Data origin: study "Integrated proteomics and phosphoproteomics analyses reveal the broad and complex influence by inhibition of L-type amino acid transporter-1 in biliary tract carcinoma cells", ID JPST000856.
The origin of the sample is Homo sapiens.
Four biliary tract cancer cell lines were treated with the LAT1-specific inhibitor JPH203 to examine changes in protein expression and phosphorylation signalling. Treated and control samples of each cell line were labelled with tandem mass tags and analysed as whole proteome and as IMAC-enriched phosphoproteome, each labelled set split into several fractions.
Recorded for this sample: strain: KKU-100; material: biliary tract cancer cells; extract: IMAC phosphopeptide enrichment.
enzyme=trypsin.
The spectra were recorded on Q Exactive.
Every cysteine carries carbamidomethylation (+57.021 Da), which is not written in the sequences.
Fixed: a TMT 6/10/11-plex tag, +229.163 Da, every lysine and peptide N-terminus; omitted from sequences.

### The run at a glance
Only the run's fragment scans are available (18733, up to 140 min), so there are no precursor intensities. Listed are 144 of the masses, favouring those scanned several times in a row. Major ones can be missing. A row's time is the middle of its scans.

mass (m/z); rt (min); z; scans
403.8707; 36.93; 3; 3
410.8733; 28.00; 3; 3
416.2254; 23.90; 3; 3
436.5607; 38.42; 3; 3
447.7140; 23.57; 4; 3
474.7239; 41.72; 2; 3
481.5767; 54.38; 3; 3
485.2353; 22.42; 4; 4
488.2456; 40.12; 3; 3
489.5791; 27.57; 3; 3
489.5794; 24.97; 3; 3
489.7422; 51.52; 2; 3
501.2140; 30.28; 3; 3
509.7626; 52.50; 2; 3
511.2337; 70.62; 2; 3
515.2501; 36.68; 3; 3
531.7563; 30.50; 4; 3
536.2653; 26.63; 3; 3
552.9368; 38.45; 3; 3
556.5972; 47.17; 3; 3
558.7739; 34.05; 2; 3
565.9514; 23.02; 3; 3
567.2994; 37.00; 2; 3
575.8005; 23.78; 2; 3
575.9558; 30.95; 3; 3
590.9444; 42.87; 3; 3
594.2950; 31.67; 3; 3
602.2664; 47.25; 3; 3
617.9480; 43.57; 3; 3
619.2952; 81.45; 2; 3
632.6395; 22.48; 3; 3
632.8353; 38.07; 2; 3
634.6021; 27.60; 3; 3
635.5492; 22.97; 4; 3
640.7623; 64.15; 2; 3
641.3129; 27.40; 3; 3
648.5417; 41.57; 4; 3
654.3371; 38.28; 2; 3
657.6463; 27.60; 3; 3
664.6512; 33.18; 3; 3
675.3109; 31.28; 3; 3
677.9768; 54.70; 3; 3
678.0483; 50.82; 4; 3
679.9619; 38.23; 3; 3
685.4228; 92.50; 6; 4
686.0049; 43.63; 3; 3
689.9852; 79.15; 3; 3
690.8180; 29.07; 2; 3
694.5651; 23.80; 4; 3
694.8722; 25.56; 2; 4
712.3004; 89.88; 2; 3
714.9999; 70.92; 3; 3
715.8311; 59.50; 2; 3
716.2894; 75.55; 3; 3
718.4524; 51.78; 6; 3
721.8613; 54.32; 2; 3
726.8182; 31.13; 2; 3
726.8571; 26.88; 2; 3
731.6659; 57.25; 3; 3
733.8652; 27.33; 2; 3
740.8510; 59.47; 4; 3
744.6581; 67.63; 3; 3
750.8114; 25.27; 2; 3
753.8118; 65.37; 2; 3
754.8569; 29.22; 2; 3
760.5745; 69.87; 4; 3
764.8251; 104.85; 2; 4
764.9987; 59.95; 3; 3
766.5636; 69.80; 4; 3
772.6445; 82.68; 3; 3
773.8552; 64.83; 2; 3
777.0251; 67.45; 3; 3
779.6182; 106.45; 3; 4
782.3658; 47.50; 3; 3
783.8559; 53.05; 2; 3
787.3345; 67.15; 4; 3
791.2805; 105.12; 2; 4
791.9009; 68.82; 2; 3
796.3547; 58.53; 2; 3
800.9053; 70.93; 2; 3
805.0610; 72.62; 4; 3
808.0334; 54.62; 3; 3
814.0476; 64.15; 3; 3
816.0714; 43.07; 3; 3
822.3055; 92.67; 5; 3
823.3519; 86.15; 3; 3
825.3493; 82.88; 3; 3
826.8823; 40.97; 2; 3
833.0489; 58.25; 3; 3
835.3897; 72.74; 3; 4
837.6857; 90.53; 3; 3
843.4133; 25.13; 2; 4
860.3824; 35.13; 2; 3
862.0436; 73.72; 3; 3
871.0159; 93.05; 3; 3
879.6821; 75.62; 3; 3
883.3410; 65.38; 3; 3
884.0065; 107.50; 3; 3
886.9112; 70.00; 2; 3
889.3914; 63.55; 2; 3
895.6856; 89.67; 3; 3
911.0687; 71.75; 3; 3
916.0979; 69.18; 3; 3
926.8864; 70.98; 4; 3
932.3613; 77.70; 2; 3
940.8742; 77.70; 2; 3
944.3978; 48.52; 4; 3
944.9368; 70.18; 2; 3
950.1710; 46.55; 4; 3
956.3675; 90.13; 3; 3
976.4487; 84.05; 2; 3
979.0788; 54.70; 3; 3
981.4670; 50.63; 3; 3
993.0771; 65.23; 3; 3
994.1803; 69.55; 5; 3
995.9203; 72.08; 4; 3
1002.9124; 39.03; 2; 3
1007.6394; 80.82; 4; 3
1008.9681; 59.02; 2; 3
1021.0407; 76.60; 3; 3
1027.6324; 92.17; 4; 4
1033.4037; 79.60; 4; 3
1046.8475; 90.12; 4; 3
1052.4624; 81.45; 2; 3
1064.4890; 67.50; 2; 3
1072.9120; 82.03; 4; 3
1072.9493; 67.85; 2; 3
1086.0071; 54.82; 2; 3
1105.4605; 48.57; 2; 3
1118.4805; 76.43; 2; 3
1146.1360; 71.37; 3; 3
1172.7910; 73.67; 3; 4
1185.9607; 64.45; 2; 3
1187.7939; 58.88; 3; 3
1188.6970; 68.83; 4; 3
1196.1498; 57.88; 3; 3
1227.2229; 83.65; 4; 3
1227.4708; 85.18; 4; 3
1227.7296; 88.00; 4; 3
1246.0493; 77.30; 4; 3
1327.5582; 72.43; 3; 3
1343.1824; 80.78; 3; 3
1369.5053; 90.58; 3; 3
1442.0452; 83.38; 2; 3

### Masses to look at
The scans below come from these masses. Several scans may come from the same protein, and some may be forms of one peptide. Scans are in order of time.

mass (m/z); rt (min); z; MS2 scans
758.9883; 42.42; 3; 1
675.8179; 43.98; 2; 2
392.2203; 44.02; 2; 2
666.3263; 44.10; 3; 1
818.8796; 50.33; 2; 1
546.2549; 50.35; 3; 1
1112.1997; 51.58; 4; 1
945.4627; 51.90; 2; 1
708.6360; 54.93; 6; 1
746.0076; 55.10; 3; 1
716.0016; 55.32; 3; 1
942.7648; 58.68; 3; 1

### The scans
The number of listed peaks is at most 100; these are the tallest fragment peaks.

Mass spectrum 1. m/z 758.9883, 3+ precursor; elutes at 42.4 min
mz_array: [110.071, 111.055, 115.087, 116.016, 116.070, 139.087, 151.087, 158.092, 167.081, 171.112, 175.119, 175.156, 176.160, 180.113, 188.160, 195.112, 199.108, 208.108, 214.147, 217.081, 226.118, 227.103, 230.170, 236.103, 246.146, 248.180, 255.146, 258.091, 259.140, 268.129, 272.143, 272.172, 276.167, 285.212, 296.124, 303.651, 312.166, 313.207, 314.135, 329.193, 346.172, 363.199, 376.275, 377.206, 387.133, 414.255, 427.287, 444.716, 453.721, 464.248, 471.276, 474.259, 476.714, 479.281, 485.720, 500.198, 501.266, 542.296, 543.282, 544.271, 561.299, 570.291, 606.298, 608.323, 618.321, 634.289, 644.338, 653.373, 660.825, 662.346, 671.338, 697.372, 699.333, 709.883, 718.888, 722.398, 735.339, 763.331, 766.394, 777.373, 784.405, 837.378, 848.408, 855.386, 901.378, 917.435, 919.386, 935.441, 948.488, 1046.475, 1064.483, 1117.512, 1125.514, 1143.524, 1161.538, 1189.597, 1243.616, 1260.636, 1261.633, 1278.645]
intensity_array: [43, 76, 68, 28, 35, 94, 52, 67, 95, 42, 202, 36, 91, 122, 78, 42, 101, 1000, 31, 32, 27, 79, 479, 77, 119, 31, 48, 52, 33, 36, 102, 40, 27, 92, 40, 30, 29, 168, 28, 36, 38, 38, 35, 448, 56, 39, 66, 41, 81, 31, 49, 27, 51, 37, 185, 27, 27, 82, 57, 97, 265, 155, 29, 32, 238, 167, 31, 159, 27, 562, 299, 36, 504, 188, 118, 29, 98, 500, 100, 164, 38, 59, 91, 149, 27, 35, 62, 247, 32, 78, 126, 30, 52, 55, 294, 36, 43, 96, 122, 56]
First choice: M[Oxidation]PCESS[Phospho]PPESADTPTSTR [0.80]; M[Oxidation]PCES[Phospho]SPPESADTPTSTR [0.15]
The fragments leave the site open.
Matched peaks under the best match: y1-NH3 at 158.092; y1 at 175.119; cleaved tag at 230.170; y2-NH3 at 259.140; y2 at 276.167; PES-H2O internal at 296.124; PES internal at 314.135; y3-NH3 at 346.172; y3 at 363.199; b1 at 377.206; PCE internal at 387.133; y4 at 464.248; b2 at 474.259; PESAD internal at 500.198; y5-NH3 at 544.271; y5 at 561.299; b3-CH4SO at 570.291; a3 at 606.298; b3 at 634.289; y6-H2O at 644.338; y6 at 662.346; b4-CH4SO at 699.333; a4 at 735.339; b4 at 763.331; y7 at 777.373; y8 at 848.408; y9-H2O at 917.435; b6-H3PO4 at 919.386; y9 at 935.441; y10-H2O at 1046.475; y10 at 1064.483; y11-H2O at 1143.524; y11 at 1161.538

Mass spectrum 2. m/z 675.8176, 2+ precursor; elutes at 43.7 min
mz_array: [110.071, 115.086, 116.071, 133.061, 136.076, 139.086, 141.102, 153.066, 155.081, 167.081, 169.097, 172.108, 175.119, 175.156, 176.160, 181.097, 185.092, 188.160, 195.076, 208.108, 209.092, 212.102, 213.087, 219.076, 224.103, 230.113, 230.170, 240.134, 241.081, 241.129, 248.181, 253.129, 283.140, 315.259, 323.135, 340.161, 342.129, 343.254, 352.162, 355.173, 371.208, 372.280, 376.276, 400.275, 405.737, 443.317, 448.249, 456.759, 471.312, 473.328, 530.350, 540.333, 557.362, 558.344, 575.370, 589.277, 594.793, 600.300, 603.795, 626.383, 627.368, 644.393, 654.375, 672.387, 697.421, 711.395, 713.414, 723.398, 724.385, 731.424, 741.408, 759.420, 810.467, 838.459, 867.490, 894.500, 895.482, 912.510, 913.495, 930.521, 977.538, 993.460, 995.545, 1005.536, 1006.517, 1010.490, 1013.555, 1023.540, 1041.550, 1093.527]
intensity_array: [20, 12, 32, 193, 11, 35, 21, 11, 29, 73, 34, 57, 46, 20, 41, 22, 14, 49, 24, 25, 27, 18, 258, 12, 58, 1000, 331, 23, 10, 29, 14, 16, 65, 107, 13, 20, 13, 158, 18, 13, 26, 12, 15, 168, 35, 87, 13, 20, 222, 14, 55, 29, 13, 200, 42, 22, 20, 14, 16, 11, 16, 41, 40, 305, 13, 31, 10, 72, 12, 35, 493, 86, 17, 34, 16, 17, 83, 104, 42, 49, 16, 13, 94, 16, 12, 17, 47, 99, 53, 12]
First choice: LGASNS[Phospho]PGQPN [0.99]
Matched peaks: y1 at 133.061; PG internal at 155.081; y2-H2O at 212.102; y2-NH3 at 213.087; y2 at 230.113; cleaved tag at 230.170; PGQ internal at 283.140; a1 at 315.259; y3-H2O at 340.161; b1 at 343.254; a2 at 372.280; b2 at 400.275; a3 at 443.317; b3 at 471.312; a4 at 530.350; b4-H2O at 540.333; b4 at 558.344; a5 at 644.393; b5-H2O at 654.375; b5 at 672.387; b6-H3PO4 at 741.408; b7-H3PO4 at 838.459; b8-H3PO4 at 895.482; b8 at 993.460; b9-H3PO4 at 1023.540

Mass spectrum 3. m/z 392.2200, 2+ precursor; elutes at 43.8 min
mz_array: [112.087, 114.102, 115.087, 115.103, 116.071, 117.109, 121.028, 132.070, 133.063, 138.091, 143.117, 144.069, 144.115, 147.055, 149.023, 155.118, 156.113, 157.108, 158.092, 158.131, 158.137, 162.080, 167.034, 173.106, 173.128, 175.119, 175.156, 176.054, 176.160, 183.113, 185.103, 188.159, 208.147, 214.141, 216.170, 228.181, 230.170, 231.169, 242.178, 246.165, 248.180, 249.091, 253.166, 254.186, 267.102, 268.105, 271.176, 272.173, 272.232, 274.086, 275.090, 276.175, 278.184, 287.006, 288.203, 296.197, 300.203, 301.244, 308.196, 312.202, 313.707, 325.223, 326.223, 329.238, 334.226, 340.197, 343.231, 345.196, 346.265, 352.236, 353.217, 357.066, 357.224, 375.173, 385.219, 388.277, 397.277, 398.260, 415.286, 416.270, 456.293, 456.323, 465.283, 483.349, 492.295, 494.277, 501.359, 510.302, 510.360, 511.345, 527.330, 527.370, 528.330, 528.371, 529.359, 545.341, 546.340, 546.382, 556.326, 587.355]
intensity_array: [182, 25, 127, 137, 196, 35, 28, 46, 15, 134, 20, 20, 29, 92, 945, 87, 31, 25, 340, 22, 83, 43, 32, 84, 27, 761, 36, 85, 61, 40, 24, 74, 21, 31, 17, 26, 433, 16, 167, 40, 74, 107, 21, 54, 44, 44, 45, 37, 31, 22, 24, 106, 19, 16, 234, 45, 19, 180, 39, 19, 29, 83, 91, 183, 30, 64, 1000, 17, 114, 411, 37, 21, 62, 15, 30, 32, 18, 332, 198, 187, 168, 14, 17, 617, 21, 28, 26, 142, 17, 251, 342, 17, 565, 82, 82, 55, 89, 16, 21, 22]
First choice: unassigned

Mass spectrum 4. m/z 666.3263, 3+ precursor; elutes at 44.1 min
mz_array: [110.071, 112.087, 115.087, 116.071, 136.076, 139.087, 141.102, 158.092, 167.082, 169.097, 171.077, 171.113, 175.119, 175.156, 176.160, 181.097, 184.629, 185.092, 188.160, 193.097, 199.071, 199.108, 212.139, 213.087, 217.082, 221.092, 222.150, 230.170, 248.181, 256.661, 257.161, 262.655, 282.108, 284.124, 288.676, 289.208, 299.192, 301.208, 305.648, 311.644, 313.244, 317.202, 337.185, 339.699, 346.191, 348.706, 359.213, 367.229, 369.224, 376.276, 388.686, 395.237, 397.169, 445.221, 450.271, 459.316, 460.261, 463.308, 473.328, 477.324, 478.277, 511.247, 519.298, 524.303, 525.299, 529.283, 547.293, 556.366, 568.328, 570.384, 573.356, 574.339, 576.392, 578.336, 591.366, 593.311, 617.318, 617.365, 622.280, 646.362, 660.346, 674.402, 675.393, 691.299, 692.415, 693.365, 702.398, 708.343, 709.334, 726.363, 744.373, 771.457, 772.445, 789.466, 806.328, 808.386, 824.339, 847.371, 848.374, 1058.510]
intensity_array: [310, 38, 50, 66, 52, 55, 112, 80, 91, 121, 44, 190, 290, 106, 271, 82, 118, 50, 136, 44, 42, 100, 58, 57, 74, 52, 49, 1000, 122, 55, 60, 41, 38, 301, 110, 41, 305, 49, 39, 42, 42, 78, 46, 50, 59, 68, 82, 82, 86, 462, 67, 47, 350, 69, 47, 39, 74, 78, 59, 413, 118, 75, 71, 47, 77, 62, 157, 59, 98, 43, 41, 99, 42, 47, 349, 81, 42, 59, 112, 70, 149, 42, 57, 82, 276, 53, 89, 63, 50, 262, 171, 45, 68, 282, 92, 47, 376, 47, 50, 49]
First choice: S[Phospho]PQSDPADTPTNTK [0.99]
Matched peaks: cleaved tag at 230.170; DPA internal at 284.124; y1 at 376.276; y5²⁺ at 395.237; b1 at 397.169; y2-H2O at 459.316; y2 at 477.324; b3-H3PO4 at 524.303; y3-H2O at 573.356; y3-NH3 at 574.339; y3 at 591.366; b3 at 622.280; y4-H2O at 674.402; y4-NH3 at 675.393; b4-H2O at 691.299; y4 at 692.415; b5-H3PO4 at 726.363; y5-H2O at 771.457; y5-NH3 at 772.445; y5 at 789.466; b5-H2O at 806.328; b5 at 824.339

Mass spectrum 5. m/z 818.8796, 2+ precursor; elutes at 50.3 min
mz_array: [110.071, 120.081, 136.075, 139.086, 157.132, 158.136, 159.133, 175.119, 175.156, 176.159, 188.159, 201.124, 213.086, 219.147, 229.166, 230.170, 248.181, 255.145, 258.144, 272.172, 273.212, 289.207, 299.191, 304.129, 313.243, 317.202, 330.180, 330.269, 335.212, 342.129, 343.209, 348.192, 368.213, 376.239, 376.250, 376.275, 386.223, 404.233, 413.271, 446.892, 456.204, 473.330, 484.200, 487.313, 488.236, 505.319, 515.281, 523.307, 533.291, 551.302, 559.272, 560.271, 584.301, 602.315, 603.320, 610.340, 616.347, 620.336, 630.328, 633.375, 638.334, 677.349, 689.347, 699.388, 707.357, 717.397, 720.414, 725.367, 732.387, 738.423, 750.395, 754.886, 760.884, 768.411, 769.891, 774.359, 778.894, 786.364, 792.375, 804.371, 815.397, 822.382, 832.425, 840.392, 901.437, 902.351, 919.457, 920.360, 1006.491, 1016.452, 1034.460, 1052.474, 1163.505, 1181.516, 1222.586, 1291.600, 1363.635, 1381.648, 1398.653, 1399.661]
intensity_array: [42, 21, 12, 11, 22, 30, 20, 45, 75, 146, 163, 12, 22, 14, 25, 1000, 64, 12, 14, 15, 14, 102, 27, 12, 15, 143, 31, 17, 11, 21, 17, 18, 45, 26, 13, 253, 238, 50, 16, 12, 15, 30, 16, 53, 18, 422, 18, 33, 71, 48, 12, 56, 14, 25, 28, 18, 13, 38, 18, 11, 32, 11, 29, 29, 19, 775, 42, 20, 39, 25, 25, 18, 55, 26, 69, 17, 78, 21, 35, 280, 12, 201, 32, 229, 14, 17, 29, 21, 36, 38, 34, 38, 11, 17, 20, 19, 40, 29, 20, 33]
First choice: SSFSS[Phospho]DPDEK [0.55]; SSFS[Phospho]SDPDEK [0.40]; SS[Phospho]FSSDPDEK [0.05]
The fragments leave the site open.
Matched peaks under the best match: F immonium at 120.081; DP internal at 213.086; cleaved tag at 230.170; a1 at 289.207; b1 at 317.202; PDE internal at 342.129; a2 at 376.239; y1 at 376.275; b2-H2O at 386.223; b2 at 404.233; y2 at 505.319; a3 at 523.307; b3-H2O at 533.291; b3 at 551.302; y3-NH3 at 603.320; a4 at 610.340; b4 at 638.334; y4-H2O at 699.388; b5-H3PO4 at 707.357; y4 at 717.397; prec-H3PO4²⁺ at 769.891; y5-NH3 at 815.397; b6-H3PO4 at 822.382; y5 at 832.425; y6-H3PO4 at 901.437; b6-H2O at 902.351; b6 at 920.360; b8-H3PO4 at 1034.460; b9-H3PO4 at 1163.505; y9-H3PO4 at 1222.586

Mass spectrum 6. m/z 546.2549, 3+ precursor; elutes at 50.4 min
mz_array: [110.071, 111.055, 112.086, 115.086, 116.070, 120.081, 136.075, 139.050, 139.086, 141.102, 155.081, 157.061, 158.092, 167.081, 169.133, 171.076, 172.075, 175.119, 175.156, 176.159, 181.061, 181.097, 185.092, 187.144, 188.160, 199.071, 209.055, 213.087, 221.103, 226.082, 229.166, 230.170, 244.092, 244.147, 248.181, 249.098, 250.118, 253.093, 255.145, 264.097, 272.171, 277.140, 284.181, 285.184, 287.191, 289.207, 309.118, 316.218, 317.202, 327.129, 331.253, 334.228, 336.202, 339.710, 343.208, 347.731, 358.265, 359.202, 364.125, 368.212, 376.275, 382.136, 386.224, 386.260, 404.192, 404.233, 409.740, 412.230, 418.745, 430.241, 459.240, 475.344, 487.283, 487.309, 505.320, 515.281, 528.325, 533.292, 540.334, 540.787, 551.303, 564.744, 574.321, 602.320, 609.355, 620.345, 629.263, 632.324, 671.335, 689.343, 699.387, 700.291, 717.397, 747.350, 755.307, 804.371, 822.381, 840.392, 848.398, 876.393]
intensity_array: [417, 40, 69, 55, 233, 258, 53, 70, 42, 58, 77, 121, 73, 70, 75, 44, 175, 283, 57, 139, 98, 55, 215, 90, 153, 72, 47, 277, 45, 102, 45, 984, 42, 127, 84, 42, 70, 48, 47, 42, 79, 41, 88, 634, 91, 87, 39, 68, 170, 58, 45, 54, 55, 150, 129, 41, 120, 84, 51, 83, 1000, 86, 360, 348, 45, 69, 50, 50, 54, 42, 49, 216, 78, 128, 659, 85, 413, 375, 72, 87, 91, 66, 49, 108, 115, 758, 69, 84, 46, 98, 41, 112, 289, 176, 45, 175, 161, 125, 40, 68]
First choice: SSFSS[Phospho]DPDEK [0.45]; SSFS[Phospho]SDPDEK [0.35]; SS[Phospho]FSSDPDEK [0.15]
The fragments leave the site open.
Matched peaks under the best match: F immonium at 120.081; cleaved tag at 230.170; a1 at 289.207; b1 at 317.202; y1-H2O at 358.265; y4²⁺ at 359.202; y1 at 376.275; b2-H2O at 386.224; b2 at 404.233; y2-H2O at 487.309; y2 at 505.320; b3-H2O at 533.292; b3 at 551.303; y3 at 620.345; y4-H2O at 699.387; y4 at 717.397; b6-H3PO4 at 822.381

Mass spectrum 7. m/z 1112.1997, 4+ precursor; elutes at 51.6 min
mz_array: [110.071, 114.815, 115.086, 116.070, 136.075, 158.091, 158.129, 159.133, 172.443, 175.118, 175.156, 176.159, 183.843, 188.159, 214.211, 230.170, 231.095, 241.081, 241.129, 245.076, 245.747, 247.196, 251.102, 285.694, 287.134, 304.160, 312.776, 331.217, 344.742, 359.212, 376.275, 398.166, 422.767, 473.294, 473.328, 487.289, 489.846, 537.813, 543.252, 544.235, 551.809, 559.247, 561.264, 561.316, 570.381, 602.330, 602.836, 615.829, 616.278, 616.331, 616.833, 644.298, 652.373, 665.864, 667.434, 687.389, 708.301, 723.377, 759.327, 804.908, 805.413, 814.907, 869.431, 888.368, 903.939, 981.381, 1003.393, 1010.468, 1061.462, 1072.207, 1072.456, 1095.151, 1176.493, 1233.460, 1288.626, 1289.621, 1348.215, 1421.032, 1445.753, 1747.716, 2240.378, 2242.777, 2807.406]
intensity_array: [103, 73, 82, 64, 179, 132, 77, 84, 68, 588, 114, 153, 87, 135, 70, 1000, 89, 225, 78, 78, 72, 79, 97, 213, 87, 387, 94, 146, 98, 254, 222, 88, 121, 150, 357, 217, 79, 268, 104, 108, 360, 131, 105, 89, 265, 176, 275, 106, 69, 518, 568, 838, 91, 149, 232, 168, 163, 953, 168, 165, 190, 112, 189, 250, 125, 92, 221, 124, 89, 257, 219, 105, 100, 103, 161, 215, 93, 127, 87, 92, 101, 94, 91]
First choice: EKQEEEVDYES[Phospho]EEEEEREGEENDDEDM[Oxidation]QEER [0.95]
Matched peaks: Y immonium at 136.075; y1-NH3 at 158.091; y1 at 175.118; cleaved tag at 230.170; y2-NH3 at 287.134; y2 at 304.160; a1 at 331.217; b1 at 359.212; b3²⁺ at 422.767; b4²⁺ at 487.289; y4-H2O at 543.252; y4-NH3 at 544.235; b5²⁺ at 551.809; y4 at 561.264; b6²⁺ at 616.331; b6²⁺+i at 616.833; y5-CH4SO at 644.298; b7²⁺ at 665.864; y5 at 708.301; b8²⁺ at 723.377; y6-CH4SO at 759.327; b9²⁺ at 804.908; b9²⁺+i at 805.413; b10²⁺ at 869.431; y7-CH4SO at 888.368; b11-H3PO4²⁺ at 903.939; y8-CH4SO at 1003.393; b8 at 1445.753; b24²⁺ at 1747.716

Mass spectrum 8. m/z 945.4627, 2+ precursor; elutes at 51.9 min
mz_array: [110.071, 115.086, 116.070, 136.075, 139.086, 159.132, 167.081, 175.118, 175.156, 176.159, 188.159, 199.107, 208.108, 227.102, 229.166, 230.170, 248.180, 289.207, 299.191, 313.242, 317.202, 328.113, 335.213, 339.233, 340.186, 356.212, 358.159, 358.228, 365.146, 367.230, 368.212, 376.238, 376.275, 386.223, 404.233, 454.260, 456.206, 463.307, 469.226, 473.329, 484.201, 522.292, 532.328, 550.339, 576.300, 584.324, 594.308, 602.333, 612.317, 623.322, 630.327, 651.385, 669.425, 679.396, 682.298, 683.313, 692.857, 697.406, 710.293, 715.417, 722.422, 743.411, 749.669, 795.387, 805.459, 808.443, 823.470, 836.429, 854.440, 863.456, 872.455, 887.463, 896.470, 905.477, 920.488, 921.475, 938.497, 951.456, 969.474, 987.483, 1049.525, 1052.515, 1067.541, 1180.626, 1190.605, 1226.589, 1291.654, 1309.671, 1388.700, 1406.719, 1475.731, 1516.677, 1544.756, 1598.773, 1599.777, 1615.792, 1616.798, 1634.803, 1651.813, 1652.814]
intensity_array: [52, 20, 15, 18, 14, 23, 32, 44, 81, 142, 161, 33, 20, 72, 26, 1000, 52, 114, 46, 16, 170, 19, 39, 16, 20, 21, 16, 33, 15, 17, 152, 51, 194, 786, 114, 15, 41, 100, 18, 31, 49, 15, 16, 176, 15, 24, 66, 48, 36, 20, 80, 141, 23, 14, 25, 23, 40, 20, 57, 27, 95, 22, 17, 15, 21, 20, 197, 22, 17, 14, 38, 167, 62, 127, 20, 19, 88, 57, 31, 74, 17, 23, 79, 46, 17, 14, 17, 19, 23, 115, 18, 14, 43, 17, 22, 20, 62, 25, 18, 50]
First choice: SS[Phospho]PELEDTATSSK [0.99]
Matched peaks: PE-CO internal at 199.107; PE internal at 227.102; cleaved tag at 230.170; a1 at 289.207; b1 at 317.202; PEL internal at 340.186; LED internal at 358.159; y1 at 376.275; b2-H3PO4 at 386.223; a2 at 456.206; y2 at 463.307; PELE internal at 469.226; b2 at 484.201; y3-H2O at 532.328; y3 at 550.339; b4-H3PO4 at 612.317; y4 at 651.385; a4 at 682.298; b4 at 710.293; y5 at 722.422; y6-H2O at 805.459; y6 at 823.470; b6-H3PO4 at 854.440; prec-H3PO4²⁺ at 896.470; y7-H2O at 920.488; y7-NH3 at 921.475; y7 at 938.497; b7-H3PO4 at 969.474; y8-H2O at 1049.525; y8 at 1067.541; y9 at 1180.626; y10-H2O at 1291.654; y10 at 1309.671; y11-H2O at 1388.700; y11 at 1406.719; y12-H3PO4 at 1475.731

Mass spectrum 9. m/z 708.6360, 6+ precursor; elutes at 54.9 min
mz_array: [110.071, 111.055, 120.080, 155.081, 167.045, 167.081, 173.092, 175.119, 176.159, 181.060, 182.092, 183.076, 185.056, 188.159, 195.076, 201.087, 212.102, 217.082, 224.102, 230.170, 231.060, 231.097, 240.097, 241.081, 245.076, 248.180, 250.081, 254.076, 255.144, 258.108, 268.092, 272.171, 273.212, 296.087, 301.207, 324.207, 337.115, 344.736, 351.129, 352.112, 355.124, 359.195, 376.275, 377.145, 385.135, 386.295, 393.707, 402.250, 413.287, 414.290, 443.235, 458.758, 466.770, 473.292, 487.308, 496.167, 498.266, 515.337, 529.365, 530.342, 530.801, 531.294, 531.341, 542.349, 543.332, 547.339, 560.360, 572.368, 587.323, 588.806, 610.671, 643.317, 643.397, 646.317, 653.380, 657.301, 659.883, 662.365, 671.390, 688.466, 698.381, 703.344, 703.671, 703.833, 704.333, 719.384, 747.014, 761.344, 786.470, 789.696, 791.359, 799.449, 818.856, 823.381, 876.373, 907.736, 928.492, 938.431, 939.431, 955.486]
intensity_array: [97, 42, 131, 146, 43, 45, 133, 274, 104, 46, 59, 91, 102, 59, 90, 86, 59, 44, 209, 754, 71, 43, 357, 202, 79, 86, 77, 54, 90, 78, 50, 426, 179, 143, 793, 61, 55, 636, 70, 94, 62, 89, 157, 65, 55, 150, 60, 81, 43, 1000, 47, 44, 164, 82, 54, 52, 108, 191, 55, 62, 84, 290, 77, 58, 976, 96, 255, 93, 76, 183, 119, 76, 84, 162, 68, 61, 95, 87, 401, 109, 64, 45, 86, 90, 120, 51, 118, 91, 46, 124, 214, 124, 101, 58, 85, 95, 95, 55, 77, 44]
First choice: ALEQQEAES[Phospho]DS[Phospho]SDTEEKDDDDDDEEDVGKR [0.25]; ALEQQEAES[Phospho]DSS[Phospho]DTEEKDDDDDDEEDVGKR [0.25]; ALEQQEAESDS[Phospho]S[Phospho]DTEEKDDDDDDEEDVGKR [0.15]; ALEQQEAES[Phospho]DSSDT[Phospho]EEKDDDDDDEEDVGKR [0.15]
The fragments leave the site open.
Matched peaks under the best match: EA-CO internal at 173.092; y1 at 175.119; EA-H2O internal at 183.076; EA internal at 201.087; DT internal at 217.082; cleaved tag at 230.170; DD internal at 231.060; TE internal at 231.097; EQ-H2O internal at 240.097; DE internal at 245.076; EQ internal at 258.108; a1 at 273.212; b1 at 301.207; y4²⁺ at 344.736; a2 at 386.295; y5²⁺ at 402.250; b2 at 414.290; y6²⁺ at 466.770; KD internal at 473.292; EK internal at 487.308; a3 at 515.337; y7²⁺ at 531.294; b3 at 543.332; y3-NH3 at 572.368; y8²⁺ at 588.806; a4 at 643.397; y9²⁺ at 646.317; b4-H2O at 653.380; b4 at 671.390; y4 at 688.466; KDDD internal at 703.344; y14³⁺ at 703.671; y10²⁺ at 703.833; y10²⁺+i at 704.333; y11²⁺ at 761.344; y5-NH3 at 786.470; y16³⁺ at 789.696; b5 at 799.449; y12²⁺ at 818.856; y17³⁺ at 823.381; y13²⁺ at 876.373; b6 at 928.492

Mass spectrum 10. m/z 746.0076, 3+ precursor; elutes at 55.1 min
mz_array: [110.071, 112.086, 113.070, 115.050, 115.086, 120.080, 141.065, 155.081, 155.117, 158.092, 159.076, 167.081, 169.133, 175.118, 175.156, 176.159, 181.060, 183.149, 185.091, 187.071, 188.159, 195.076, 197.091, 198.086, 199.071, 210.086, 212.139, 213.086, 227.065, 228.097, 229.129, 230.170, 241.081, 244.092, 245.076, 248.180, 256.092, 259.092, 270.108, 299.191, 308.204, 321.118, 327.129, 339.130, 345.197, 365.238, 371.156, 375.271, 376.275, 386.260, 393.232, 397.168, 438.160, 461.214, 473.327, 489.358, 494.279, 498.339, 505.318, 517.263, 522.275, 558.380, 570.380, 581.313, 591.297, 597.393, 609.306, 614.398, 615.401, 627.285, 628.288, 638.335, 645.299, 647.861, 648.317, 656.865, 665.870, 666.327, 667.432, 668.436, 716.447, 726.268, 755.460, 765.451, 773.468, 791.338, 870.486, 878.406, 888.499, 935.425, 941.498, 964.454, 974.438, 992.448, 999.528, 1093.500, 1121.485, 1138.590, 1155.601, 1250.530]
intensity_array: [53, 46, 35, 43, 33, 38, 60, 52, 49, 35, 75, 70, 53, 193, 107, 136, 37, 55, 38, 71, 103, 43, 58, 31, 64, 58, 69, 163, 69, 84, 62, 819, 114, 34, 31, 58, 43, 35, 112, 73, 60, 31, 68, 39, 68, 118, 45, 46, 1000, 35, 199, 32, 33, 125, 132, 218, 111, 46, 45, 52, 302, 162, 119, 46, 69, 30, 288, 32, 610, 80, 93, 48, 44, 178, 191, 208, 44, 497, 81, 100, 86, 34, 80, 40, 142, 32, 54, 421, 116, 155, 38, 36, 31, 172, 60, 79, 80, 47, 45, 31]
First choice: YESGPDGGEEDGTGS[Phospho]LK [0.99]
Matched peaks: GG internal at 115.050; GT-H2O internal at 141.065; GP internal at 155.081; GT internal at 159.076; PD-CO internal at 185.091; GE internal at 187.071; PD internal at 213.086; ED-H2O internal at 227.065; cleaved tag at 230.170; EE-H2O internal at 241.081; GGE internal at 244.092; ED internal at 245.076; EE internal at 259.092; GPD internal at 270.108; y4-H3PO4²⁺ at 308.204; GPDG internal at 327.129; a1 at 365.238; ESGP internal at 371.156; y1 at 376.275; b1 at 393.232; y2 at 489.358; a2 at 494.279; b2 at 522.275; y3-H3PO4 at 558.380; a3 at 581.313; b3-H2O at 591.297; b3 at 609.306; y4-H3PO4 at 615.401; a4 at 638.335; b4-H2O at 648.317; b4 at 666.327; y5-H3PO4 at 716.447; y6-H3PO4 at 773.468; b6 at 878.406; y7-H3PO4 at 888.499; b7 at 935.425; a8 at 964.454; b8-H2O at 974.438; b8 at 992.448; a9 at 1093.500; b9 at 1121.485; b10 at 1250.530

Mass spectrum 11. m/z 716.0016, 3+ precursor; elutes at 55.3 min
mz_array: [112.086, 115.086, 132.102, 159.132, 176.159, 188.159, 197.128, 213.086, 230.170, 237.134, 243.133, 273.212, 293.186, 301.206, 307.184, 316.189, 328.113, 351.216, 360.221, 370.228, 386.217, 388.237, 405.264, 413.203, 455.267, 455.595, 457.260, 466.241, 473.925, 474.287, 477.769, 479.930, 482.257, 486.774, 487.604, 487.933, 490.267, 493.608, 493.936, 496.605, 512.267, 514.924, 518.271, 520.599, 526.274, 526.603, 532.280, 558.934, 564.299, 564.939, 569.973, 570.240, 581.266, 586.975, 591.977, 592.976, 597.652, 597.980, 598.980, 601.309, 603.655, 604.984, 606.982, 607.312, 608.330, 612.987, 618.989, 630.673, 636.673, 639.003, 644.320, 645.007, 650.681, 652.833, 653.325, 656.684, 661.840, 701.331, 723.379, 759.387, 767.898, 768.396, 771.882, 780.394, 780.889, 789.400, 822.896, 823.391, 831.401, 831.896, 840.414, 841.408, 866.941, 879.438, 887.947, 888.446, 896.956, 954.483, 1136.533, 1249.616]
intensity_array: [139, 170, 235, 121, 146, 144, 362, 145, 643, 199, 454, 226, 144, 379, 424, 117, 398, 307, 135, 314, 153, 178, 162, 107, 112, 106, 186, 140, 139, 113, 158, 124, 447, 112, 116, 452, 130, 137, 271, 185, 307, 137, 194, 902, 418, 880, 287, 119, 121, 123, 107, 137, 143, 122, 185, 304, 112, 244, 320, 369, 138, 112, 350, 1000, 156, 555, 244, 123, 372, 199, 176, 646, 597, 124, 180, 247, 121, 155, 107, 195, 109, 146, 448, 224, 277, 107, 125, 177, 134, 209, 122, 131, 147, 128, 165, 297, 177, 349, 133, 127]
First choice: ASS[Phospho]RASS[Phospho]RPRPDDLEI [0.35]; ASSRAS[Phospho]S[Phospho]RPRPDDLEI [0.30]; ASS[Phospho]RAS[Phospho]SRPRPDDLEI [0.20]
The fragments leave the site open.
Matched peaks under the best match: R-NH3 immonium at 112.086; y1 at 132.102; cleaved tag at 230.170; y2-H2O at 243.133; a1 at 273.212; b1 at 301.206; b4-H3PO4²⁺ at 307.184; b2-H2O at 370.228; b6-H3PO4²⁺ at 386.217; b2 at 388.237; b3-H3PO4 at 457.260; y6 at 701.331; y8 at 954.483

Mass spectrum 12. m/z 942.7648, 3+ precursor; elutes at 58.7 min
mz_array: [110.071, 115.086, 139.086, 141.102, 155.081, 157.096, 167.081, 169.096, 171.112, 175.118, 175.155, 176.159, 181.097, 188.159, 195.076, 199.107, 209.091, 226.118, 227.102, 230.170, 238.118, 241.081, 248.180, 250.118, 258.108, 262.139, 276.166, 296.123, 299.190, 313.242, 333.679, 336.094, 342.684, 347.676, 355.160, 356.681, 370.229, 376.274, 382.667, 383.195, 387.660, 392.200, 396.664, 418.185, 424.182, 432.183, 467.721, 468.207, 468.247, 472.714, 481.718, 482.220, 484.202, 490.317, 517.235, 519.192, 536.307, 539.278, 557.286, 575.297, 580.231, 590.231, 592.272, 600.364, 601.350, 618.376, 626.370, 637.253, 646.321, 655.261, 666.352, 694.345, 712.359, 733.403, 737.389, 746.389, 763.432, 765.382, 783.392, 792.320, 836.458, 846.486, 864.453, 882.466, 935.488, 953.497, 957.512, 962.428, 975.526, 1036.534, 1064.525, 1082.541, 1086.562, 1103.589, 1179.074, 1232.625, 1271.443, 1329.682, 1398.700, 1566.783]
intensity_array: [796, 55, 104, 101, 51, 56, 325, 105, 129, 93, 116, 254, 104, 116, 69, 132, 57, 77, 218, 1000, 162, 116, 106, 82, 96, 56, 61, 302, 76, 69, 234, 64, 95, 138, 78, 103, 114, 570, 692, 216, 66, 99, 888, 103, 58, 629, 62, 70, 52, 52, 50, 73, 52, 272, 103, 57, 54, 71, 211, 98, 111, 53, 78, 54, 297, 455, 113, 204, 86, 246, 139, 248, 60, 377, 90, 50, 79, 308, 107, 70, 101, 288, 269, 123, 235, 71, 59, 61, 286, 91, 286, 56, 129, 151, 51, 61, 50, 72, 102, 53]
First choice: S[Phospho]GGSGHAVAEPAS[Phospho]PEQELDQNK [0.98]
Matched peaks: H immonium at 110.071; PA-CO internal at 141.102; PA internal at 169.096; AV internal at 171.112; EP-CO internal at 199.107; EP-H2O internal at 209.091; EP internal at 227.102; cleaved tag at 230.170; EQ internal at 258.108; PAS[Phospho] internal at 336.094; b6-H3PO4²⁺ at 347.676; PEQ internal at 355.160; y1 at 376.274; b7-H3PO4²⁺ at 383.195; b6-H2O²⁺ at 387.660; b6²⁺ at 396.664; b7²⁺ at 432.183; b9-H3PO4²⁺ at 468.247; b8-H2O²⁺ at 472.714; b8²⁺ at 481.718; PEQE internal at 484.202; y2 at 490.317; b9²⁺ at 517.235; b5-H3PO4 at 557.286; b4-H2O at 580.231; y3-H2O at 600.364; y3-NH3 at 601.350; y3 at 618.376; b5-H2O at 637.253; b5 at 655.261; b6-H3PO4 at 694.345; y4 at 733.403; b7-H3PO4 at 765.382; b6 at 792.320; y5 at 846.486; b8-H3PO4 at 864.453; b9-H3PO4 at 935.488; y6-H2O at 957.512; b8 at 962.428; y6 at 975.526; b10-H3PO4 at 1064.525; y7-NH3 at 1086.562; y7 at 1103.589; y8 at 1232.625; y9 at 1329.682; y10-H3PO4 at 1398.700; y12-H3PO4 at 1566.783

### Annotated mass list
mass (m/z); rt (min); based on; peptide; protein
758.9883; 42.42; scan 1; M[Oxidation]PCESS[Phospho]PPESADTPTSTR (site uncertain); MKI67
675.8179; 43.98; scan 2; LGASNS[Phospho]PGQPN; RBM25
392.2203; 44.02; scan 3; unknown; -
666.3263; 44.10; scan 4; S[Phospho]PQSDPADTPTNTK; MKI67
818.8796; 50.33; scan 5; SSFSS[Phospho]DPDEK (site uncertain); MKI67
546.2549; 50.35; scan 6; SSFSS[Phospho]DPDEK (site uncertain); MKI67
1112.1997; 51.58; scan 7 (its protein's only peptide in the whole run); EKQEEEVDYES[Phospho]EEEEEREGEENDDEDM[Oxidation]QEER; POLR1A (rests on one peptide)
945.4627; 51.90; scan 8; SS[Phospho]PELEDTATSSK; MKI67
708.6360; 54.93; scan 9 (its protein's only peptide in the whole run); ALEQQEAES[Phospho]DS[Phospho]SDTEEKDDDDDDEEDVGKR (only a guess); MAK16, if the peptide is right (rests on one peptide)
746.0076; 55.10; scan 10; YESGPDGGEEDGTGS[Phospho]LK; KLC1
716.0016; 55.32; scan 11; ASS[Phospho]RASS[Phospho]RPRPDDLEI (site uncertain); GJA1
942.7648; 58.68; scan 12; S[Phospho]GGSGHAVAEPAS[Phospho]PEQELDQNK; MKI67

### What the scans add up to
- Scans 1, 4, 5, 6, 8 and 12: 5 peptides of Proliferation marker protein Ki-67 (MKI67, P46013). These scans cover residues 127-136, 296-317, 1371-1388, 1861-1874 and 2827-2839 of its 3256 residues.